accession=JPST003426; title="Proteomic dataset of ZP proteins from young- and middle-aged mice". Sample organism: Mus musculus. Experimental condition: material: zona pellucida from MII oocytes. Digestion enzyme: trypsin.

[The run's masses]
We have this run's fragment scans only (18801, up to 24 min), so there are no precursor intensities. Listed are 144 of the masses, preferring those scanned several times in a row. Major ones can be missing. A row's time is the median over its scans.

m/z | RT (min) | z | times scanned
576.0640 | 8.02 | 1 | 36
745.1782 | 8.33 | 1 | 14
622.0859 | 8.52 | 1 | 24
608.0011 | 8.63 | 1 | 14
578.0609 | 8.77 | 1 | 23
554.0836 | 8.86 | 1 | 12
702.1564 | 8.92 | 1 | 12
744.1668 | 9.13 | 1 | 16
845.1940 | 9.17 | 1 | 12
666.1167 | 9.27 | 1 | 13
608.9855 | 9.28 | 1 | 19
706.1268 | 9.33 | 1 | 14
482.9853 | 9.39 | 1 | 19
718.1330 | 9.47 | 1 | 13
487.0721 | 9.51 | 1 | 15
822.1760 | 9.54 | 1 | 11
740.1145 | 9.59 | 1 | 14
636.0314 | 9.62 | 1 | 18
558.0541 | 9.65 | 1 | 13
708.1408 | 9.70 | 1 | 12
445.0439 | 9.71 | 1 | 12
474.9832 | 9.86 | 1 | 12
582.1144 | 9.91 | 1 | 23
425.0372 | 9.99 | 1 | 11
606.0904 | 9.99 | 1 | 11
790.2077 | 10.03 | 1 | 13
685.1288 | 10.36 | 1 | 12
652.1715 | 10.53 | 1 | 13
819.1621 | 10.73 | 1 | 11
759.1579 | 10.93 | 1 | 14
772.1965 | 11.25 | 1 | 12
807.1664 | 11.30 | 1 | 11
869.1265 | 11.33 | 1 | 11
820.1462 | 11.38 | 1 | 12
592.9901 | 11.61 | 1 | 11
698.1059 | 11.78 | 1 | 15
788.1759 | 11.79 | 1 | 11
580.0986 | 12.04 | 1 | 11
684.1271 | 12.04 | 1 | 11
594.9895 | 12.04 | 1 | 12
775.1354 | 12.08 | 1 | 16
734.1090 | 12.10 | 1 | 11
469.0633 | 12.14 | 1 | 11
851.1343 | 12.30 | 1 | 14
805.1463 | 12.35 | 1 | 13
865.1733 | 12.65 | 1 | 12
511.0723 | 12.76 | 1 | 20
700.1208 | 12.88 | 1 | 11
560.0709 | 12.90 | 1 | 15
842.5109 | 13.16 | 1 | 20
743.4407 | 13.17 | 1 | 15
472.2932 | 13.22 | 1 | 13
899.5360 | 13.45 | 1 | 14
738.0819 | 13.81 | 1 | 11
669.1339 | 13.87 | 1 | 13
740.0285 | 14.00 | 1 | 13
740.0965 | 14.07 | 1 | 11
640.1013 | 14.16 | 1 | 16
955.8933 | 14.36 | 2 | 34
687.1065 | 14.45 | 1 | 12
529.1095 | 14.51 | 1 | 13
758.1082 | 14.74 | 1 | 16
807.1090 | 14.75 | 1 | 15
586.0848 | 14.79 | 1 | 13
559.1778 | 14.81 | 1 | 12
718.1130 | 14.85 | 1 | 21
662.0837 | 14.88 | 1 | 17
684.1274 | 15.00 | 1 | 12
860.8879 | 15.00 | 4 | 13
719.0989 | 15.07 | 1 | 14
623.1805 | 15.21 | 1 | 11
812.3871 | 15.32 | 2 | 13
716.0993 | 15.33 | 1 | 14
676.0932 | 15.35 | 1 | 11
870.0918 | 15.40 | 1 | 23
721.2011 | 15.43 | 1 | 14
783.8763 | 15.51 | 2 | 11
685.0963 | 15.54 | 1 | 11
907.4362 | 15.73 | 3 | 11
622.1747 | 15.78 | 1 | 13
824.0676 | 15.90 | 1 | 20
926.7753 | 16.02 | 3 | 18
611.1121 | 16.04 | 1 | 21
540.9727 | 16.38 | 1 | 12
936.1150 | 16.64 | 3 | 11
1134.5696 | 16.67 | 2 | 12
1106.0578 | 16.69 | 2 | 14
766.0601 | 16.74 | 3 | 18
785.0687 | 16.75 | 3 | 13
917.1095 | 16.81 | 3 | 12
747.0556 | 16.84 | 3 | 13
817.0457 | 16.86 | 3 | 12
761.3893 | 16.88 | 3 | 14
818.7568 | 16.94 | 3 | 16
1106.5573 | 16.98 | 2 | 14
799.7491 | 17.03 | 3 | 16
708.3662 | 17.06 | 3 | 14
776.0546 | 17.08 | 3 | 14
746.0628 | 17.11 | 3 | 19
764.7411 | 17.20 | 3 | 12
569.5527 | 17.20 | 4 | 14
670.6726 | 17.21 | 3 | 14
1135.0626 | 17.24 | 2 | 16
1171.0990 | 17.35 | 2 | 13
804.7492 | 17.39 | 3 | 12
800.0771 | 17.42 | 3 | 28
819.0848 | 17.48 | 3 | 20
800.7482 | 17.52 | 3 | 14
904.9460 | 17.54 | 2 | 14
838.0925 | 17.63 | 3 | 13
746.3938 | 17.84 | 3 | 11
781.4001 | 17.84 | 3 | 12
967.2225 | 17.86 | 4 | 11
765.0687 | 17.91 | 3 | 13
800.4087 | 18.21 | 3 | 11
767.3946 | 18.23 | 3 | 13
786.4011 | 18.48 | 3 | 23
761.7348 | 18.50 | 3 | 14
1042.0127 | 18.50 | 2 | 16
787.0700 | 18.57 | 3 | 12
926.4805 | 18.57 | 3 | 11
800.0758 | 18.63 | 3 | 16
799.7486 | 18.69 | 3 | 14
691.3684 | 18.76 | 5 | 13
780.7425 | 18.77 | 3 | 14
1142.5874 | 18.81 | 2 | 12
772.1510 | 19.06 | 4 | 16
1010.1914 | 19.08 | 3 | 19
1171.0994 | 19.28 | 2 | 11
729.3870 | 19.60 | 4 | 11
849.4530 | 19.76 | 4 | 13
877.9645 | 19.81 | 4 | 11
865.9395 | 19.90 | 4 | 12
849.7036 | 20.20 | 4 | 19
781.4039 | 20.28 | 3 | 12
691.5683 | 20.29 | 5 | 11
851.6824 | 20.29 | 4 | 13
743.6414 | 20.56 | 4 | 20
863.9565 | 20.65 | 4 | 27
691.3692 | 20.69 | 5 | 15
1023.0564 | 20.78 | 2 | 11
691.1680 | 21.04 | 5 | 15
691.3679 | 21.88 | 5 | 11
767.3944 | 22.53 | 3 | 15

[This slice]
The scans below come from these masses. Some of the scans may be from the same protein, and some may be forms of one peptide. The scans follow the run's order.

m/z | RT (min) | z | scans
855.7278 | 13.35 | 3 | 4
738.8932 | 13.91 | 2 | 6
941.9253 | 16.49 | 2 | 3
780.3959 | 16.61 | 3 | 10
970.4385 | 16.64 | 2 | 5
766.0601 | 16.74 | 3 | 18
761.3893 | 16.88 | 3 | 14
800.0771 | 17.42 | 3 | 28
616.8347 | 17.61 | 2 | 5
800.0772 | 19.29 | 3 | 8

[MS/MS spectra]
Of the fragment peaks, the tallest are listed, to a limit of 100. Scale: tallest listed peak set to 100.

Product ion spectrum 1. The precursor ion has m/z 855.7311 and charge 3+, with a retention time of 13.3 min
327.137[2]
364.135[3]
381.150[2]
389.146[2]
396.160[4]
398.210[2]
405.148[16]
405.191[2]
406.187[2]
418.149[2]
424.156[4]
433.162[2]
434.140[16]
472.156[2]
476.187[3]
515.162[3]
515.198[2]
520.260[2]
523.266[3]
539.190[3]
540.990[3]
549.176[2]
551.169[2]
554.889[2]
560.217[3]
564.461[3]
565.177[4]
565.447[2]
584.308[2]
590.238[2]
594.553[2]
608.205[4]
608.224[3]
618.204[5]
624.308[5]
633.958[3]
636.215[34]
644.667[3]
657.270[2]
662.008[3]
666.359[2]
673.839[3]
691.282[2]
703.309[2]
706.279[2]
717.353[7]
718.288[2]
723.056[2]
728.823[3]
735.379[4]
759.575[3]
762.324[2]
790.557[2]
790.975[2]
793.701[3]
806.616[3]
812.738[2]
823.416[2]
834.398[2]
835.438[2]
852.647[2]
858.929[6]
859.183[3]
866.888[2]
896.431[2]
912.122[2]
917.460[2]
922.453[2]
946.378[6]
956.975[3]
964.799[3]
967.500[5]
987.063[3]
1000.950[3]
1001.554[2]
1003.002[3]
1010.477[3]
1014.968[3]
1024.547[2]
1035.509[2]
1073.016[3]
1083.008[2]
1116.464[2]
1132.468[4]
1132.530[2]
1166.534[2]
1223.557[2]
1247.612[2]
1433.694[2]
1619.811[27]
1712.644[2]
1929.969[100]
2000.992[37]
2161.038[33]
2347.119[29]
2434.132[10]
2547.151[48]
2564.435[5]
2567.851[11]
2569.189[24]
Peak annotations:
835.438 y_9
1247.612 y_13
624.308 y_13^2+
673.839 y_14^2+ +V
1433.694 y_15 +S
717.353 y_15^2+
1619.811 y_17 +SV
1929.969 y_20 +PNV
2000.992 y_21 +A
2161.038 y_22 +C(+57.02)
2347.119 y_24 +GE
2434.132 y_25 +S
405.148 b_4
565.177 b_5 +C(+57.02)
636.215 b_6 +A
946.378 b_9 +PNV
1132.468 b_11 +SV
956.975 y_20-17^2+
618.204 b_6-18
1014.968 b_20-17^2+
584.308 PNVSVS internal
Top hit: MSGEC(+57.02)APNVSVSVSTSHTTISGGGSR - 0.90
Protein: Keratin, type II cytoskeletal 1 (KRT1, P04264, Homo sapiens) (or a close relative), a common contaminant

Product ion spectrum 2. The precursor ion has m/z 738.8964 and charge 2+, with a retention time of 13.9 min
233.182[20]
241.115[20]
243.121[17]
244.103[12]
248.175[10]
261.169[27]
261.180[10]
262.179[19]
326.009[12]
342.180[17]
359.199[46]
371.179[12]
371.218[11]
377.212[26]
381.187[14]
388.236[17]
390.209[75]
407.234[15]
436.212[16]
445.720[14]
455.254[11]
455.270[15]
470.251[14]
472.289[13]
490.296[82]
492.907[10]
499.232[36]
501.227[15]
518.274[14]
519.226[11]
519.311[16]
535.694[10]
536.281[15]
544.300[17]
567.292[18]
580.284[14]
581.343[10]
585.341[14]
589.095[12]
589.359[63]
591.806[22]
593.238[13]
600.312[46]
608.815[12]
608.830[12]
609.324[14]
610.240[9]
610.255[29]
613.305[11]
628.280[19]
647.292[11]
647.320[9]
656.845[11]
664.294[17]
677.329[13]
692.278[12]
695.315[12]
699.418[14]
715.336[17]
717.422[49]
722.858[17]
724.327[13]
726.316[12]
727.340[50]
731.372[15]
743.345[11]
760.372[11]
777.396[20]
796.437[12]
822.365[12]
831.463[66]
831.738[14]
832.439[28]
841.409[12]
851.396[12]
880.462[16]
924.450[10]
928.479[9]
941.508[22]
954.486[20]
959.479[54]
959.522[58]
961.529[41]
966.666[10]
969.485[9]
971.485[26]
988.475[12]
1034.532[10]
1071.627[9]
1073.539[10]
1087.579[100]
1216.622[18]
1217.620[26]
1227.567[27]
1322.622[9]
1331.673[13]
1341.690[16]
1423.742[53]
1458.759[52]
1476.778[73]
Peak annotations:
377.212 y_3 +Q(+0.98)TK
490.296 y_4 +L
589.359 y_5 +V
717.422 y_6 +Q
831.463 y_7 +N
959.522 y_8 +Q
1087.579 y_9 +Q
544.300 y_9^2+
1216.622 y_10 +E
608.815 y_10^2+
390.209 b_3 +FLE
518.274 b_4 +Q
760.372 b_6 +QN
359.199 y_3-18
472.289 y_4-18
699.418 y_6-18
407.234 y_7-18^2+
941.508 y_8-18
600.312 y_10-17^2+
656.845 y_11-17^2+
743.345 b_6-17
969.485 b_8-18
1476.778 prec
342.180 NQV internal
499.232 QQNQ internal
1217.620 y_10 13C
Top hit: FLEQQNQVLQ(+0.98)TK - 0.60; FLEQQNQVLETK - 0.40
Protein: Keratin, type II cytoskeletal 1 (KRT1, P04264, Homo sapiens) (or a close relative), a common contaminant, if the peptide is right

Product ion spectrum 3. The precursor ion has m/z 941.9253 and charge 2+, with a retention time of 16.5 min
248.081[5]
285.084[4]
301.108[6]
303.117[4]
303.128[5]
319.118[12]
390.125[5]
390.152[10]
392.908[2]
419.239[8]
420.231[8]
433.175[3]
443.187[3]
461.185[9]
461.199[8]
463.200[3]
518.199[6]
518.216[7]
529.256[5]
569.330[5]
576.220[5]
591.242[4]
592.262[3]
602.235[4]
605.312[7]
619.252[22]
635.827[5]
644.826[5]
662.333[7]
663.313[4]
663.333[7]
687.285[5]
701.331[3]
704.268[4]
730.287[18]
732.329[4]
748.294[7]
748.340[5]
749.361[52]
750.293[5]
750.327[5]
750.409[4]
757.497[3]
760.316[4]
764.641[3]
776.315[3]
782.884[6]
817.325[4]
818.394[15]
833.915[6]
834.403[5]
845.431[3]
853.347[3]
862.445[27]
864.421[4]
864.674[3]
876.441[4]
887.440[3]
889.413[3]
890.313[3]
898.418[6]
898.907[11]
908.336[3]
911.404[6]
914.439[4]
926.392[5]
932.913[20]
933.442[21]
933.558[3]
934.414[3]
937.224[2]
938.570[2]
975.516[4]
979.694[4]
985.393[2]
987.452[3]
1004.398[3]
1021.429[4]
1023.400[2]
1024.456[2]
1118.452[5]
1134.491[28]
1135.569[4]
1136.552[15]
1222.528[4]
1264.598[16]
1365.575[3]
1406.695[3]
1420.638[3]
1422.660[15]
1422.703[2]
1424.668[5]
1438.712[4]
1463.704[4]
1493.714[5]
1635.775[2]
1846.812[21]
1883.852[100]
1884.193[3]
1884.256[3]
Peak annotations:
605.312 y_5
662.333 y_6 +G
749.361 y_7 +S
862.445 y_8 +I
975.516 y_9 +L
1135.569 y_10 +C(+57.02)
1264.598 y_11 +E
1422.660 y_13 +GT
1493.714 y_14 +A
782.884 y_15^2+ +A
1635.775 y_16 +A
818.394 y_16^2+
898.418 y_17^2+ +C(+57.02)
390.152 b_4
461.185 b_5 +A
518.199 b_6 +G
619.252 b_7 +T
748.294 b_8 +E
908.336 b_9 +C(+57.02)
1134.491 b_11 +LI
732.329 y_7-17
845.431 y_8-17
889.413 y_17-18^2+
730.287 b_8-18
890.313 b_9-18
932.913 prec-18^2+
Top hit: SC(+57.02)AAAGTEC(+57.02)LISGWGNTK - 0.99
Protein: Trypsin (P00761, Sus scrofa), a common contaminant

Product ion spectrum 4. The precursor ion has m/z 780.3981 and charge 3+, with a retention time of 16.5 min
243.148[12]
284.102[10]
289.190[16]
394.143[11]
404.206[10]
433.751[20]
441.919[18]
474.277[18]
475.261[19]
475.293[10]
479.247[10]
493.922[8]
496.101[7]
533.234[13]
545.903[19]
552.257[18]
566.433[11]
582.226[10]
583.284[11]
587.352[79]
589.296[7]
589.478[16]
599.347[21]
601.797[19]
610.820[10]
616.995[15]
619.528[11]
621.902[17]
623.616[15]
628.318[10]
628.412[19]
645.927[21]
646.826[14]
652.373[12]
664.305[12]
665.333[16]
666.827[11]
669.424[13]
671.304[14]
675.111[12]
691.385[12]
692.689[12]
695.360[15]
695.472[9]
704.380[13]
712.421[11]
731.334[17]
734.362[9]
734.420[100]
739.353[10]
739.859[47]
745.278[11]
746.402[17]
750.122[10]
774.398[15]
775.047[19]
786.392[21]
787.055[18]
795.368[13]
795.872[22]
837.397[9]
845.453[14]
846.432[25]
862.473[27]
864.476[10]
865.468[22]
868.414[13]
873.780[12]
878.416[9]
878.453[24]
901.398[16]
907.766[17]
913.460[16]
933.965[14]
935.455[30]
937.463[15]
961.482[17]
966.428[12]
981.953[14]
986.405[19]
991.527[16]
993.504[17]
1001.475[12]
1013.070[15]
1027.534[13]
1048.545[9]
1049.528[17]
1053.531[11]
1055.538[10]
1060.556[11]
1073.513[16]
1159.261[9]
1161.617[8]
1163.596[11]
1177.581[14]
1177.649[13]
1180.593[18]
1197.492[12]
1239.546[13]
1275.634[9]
Peak annotations: -
Top hit: not identified

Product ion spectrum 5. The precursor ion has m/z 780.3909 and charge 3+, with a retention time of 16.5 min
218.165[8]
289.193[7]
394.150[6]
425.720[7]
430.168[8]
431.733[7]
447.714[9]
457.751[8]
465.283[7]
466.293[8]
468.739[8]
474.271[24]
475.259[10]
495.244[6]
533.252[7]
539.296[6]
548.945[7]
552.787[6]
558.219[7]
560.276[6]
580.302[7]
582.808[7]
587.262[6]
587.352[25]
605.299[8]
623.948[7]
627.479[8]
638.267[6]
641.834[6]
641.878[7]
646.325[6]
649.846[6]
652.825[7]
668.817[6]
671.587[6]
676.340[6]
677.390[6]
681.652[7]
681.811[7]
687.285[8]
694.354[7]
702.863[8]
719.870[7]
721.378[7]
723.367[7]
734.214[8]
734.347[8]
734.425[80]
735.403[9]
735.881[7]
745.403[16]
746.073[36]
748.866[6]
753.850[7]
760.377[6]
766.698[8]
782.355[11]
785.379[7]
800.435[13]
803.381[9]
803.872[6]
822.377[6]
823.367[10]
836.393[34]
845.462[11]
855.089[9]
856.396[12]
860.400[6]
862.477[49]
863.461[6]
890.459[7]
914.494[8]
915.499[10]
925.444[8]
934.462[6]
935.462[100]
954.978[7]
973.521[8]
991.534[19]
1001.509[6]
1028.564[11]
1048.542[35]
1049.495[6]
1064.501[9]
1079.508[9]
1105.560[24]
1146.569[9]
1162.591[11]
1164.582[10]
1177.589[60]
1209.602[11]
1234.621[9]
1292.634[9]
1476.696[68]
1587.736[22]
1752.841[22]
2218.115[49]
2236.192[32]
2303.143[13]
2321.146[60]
Peak annotations:
475.259 y_3 +D(+57.02)RK
1105.560 y_8
1162.591 y_9 +G
646.325 y_10^2+ +E
862.477 b_8
431.733 b_8^2+
1048.542 b_10 +AD
1177.589 b_11 +E
1234.621 b_12 +G
800.435 y_6-18
845.462 b_8-17
915.499 b_9-18
803.381 b_15-17^2+
Top hit: GKLFDSTIADEGTWTLED(+57.02)RK - 0.25; GKLFDSTIADEGTWTLE(+57.02)DRK - 0.10
Protein: NudC domain-containing protein 2 (Nudcd2, Q9CQ48), if the peptide is right

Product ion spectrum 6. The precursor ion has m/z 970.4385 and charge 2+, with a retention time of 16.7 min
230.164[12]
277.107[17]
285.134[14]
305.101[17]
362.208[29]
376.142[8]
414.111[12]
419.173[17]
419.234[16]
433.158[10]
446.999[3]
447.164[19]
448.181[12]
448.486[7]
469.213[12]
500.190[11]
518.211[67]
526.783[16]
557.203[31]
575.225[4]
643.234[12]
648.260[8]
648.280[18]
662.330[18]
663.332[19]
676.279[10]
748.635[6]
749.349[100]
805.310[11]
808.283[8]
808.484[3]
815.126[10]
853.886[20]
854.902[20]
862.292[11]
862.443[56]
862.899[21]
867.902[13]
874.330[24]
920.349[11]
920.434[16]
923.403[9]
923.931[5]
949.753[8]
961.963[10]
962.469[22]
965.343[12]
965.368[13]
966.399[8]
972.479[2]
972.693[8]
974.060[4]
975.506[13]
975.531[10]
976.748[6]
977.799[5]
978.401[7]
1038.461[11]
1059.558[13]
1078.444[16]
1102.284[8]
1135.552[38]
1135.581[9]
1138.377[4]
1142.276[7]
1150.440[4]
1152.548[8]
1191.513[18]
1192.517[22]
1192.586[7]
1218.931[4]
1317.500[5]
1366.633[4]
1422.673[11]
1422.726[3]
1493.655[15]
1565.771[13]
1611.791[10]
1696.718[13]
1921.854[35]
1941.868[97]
Compared with scan 3, the neutral mass is about 57.03 Da heavier. Recurring here: that scan's y_6, y_7, y_8, y_9, y_10 and y_13. Shifted by that mass: scan 3's b_5 to 518.211, b_6 to 575.225, b_7 to 676.279, b_8 to 805.310, b_9 to 965.343.
Peak annotations:
362.208 y_3 +NTK
662.330 y_6 +GWG
749.349 y_7 +S
862.443 y_8 +I
975.531 y_9 +L
1135.552 y_10 +C(+57.02)
1422.673 y_13 +GTE
447.164 b_4
518.211 b_5 +A
575.225 b_6 +G
676.279 b_7 +T
805.310 b_8 +E
965.343 b_9 +C(+57.02)
1078.444 b_10 +L
1191.513 b_11 +I
500.190 b_5-18
557.203 b_6-18
419.173 a_4
648.280 a_7
1192.517 b_11 13C
Top hit: (+57.02)-SC(+57.02)AAAGTEC(+57.02)LISGWGNTK - 0.75
Protein: Trypsin (P00761, Sus scrofa), a common contaminant, if the peptide is right

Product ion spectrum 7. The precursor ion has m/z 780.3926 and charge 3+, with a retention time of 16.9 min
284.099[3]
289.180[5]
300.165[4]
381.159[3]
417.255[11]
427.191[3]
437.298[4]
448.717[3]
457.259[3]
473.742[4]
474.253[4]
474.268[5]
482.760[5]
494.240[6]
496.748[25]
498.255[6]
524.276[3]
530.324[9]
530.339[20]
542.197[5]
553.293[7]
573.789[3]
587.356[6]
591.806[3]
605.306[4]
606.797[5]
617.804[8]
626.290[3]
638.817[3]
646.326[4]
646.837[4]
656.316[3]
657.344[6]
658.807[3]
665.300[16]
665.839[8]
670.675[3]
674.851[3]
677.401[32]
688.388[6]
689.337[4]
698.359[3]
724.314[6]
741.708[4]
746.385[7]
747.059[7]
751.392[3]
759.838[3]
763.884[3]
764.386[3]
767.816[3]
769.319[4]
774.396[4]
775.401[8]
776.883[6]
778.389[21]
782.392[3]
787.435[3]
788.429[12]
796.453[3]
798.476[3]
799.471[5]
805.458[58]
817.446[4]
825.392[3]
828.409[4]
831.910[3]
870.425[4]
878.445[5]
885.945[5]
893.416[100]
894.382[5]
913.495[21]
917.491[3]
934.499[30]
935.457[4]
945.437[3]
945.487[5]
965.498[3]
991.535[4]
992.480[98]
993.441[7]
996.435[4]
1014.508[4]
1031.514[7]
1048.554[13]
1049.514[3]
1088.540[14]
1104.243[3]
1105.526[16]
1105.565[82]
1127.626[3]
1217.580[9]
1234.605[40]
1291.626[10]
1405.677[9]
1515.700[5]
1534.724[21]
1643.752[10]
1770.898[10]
Peak annotations: -
Top hit: unassigned

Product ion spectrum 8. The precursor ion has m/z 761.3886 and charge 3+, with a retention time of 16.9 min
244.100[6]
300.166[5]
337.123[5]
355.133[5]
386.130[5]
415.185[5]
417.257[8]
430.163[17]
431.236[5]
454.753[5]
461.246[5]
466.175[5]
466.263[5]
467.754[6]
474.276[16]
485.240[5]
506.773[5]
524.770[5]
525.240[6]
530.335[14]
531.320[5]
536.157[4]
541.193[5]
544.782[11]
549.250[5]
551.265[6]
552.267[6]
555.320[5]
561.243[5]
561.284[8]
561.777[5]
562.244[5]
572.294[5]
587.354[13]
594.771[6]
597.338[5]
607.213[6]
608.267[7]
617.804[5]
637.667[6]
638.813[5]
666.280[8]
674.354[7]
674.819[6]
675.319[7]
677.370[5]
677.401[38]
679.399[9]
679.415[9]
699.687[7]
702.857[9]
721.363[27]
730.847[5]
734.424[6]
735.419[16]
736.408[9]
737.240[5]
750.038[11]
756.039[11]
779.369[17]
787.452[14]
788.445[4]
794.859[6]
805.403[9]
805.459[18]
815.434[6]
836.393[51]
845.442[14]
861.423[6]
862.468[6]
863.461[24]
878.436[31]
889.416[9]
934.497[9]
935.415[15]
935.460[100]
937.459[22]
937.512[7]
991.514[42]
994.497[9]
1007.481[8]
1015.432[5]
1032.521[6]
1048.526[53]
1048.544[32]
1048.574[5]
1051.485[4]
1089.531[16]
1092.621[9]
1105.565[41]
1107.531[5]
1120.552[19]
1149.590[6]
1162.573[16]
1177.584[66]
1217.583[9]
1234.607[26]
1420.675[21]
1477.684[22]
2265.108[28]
Peak annotations:
1048.544 y_8
1105.565 y_9 +G
675.319 y_11^2+ +DE
1420.675 y_12 +A
861.423 y_15^2+ +STI
862.468 b_8
1048.526 b_10 +AD
524.770 b_10^2+
1177.584 b_11 +E
1234.607 b_12 +G
617.804 b_12^2+
845.442 b_8-17
Top hit: GKLFDSTIADEGTWTLEDRK - 0.90
Protein: NudC domain-containing protein 2 (Nudcd2, Q9CQ48)

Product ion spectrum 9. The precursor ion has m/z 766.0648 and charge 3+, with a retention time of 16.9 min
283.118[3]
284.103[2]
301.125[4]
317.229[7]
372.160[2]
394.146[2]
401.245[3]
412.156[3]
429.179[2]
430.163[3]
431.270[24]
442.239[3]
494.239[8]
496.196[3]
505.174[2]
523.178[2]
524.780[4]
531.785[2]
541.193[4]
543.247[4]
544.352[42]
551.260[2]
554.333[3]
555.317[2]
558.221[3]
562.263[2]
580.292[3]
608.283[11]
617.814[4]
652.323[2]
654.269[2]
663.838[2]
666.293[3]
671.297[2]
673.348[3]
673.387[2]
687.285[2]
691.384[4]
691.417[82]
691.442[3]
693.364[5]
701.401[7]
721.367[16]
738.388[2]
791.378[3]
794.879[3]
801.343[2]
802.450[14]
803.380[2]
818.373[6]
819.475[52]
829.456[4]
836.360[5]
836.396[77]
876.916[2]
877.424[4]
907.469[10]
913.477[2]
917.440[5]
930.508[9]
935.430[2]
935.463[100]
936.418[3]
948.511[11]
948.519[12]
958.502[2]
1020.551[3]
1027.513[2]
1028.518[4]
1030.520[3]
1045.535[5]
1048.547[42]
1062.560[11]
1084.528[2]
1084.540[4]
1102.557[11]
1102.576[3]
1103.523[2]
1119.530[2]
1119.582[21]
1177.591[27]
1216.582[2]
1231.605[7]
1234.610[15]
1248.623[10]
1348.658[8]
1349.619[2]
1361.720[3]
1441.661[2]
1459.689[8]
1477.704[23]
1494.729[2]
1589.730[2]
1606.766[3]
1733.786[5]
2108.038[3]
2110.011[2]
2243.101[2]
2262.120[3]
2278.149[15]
Peak annotations: -
Top hit: no reliable match

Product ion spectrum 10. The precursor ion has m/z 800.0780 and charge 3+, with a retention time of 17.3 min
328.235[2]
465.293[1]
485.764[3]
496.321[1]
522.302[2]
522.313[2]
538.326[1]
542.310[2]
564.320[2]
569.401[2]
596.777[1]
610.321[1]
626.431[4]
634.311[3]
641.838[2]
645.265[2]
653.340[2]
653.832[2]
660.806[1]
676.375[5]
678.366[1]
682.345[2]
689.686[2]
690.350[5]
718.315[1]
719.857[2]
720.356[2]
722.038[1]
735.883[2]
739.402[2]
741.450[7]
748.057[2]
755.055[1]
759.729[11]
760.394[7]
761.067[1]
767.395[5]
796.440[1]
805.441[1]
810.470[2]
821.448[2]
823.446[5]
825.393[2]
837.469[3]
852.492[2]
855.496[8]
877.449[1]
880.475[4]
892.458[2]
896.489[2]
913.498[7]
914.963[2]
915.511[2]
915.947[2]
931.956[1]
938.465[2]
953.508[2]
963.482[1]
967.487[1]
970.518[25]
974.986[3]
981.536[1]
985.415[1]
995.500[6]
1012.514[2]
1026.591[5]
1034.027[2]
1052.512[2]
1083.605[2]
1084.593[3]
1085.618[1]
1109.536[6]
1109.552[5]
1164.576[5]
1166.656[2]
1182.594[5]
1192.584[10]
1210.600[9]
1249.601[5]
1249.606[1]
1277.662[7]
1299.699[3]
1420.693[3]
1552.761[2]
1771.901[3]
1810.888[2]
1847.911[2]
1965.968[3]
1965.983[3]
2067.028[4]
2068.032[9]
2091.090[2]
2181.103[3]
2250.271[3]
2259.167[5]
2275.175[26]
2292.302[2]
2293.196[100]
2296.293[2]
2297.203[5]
Peak annotations:
678.366 y_6
2067.028 y_17
1034.027 y_17^2+
689.686 y_17^3+
913.498 b_8
1026.591 b_9 +L
1299.699 b_11 +LC(+57.02)
739.402 b_7-18
896.489 b_8-17
641.838 b_11-17^2+
915.947 b_15-18^2+
2068.032 y_17 13C
Top hit: MAKQNLARLLC(+57.02)EYQELTSTK picked at isotope +1 - 0.30; MAKQNLARLLC(+57.02)EYQ(+0.98)ELTSTK - 0.10

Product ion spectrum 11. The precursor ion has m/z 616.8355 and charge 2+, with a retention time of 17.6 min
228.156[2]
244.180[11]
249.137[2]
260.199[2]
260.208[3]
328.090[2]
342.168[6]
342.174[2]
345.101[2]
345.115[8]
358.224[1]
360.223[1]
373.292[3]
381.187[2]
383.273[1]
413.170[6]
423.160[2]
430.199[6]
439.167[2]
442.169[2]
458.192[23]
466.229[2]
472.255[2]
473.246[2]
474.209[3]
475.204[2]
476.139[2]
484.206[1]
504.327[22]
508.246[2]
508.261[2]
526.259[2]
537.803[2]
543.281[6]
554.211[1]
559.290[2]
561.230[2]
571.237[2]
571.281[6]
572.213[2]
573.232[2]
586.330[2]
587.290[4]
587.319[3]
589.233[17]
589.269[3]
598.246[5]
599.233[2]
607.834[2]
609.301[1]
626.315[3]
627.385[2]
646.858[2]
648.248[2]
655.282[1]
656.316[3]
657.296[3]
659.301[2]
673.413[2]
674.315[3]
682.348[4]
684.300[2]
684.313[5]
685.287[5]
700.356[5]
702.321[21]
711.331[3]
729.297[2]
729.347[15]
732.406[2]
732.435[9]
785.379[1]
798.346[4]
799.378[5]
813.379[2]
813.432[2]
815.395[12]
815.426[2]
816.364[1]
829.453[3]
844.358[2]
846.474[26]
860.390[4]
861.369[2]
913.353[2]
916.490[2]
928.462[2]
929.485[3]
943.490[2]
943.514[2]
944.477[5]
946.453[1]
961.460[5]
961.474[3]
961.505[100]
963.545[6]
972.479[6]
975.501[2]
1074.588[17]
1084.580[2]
Peak annotations:
260.199 y_2 +IK
504.327 y_4 +ML
732.435 y_6 +DI
846.474 y_7 +N
961.505 y_8 +D
1074.588 y_9 +L
537.803 y_9^2+
729.347 b_6
860.390 b_7 +M
829.453 y_7-17
943.490 y_8-18
944.477 y_8-17
472.255 y_8-18^2+
484.206 b_4-17
598.246 b_5-18
599.233 b_5-17
711.331 b_6-18
607.834 prec-18^2+
458.192 LDND internal
473.246 DIML internal
Top hit: (+57.02)-TLDNDIMLIK - 0.80
Protein: Trypsin (P00761, Sus scrofa), a common contaminant, if the peptide is right

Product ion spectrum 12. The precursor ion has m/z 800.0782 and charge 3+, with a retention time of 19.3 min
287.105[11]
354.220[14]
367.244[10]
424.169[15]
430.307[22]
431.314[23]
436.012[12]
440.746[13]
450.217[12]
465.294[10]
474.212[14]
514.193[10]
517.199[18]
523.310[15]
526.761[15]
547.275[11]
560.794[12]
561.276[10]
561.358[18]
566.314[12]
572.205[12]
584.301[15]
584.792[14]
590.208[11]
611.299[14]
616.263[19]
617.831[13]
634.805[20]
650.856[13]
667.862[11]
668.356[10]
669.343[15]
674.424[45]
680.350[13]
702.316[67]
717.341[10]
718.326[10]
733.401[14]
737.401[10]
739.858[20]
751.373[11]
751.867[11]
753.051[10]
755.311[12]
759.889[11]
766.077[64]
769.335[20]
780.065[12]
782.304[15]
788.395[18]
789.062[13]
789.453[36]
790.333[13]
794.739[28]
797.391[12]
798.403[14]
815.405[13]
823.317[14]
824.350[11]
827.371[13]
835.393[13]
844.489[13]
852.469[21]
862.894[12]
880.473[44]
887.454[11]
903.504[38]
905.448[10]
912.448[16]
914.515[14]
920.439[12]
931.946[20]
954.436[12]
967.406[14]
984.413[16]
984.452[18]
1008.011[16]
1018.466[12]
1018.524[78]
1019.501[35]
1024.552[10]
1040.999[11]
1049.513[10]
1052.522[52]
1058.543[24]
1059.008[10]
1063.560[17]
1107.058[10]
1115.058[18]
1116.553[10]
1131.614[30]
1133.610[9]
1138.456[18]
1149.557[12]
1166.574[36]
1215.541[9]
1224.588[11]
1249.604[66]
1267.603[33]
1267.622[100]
Peak annotations:
914.515 y_8
880.473 y_15^2+
1116.553 y_19^2+
1019.501 b_8
1166.574 b_9 +M(+15.99)
680.350 y_12-17^2+
Top hit: YETELNLRM(+15.99)SVEADINGLRR picked at isotope +3 - 0.30
Protein: Keratin, type I cytoskeletal 14 (KRT14, P02533, Homo sapiens) (or a close relative), a common contaminant, if the peptide is right

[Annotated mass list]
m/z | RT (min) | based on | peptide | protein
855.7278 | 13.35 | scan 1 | MSGEC(+57.02)APNVSVSVSTSHTTISGGGSR | KRT1 of Homo sapiens (or a close relative), a contaminant
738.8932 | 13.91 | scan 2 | FLEQQNQVLQ(+0.98)TK (uncertain) | KRT1 of Homo sapiens (or a close relative), a contaminant, if the peptide is right
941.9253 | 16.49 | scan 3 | SC(+57.02)AAAGTEC(+57.02)LISGWGNTK | Trypsin (P00761) of Sus scrofa, a contaminant
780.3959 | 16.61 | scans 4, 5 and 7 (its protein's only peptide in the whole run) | GKLFDSTIADEGTWTLED(+57.02)RK (only a guess) | Nudcd2, if the peptide is right (rests on one peptide)
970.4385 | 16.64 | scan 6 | (+57.02)-SC(+57.02)AAAGTEC(+57.02)LISGWGNTK (uncertain) | Trypsin (P00761) of Sus scrofa, a contaminant, if the peptide is right
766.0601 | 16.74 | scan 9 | unlabelled | -
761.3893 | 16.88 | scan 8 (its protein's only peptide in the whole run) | GKLFDSTIADEGTWTLEDRK | Nudcd2 (rests on one peptide)
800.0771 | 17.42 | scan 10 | MAKQNLARLLC(+57.02)EYQELTSTK picked at isotope +1 (only a guess) | -
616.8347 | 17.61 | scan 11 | (+57.02)-TLDNDIMLIK (uncertain) | Trypsin (P00761) of Sus scrofa, a contaminant, if the peptide is right
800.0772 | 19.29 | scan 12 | YETELNLRM(+15.99)SVEADINGLRR picked at isotope +3 (only a guess) | KRT14 of Homo sapiens (or a close relative), a contaminant, if the peptide is right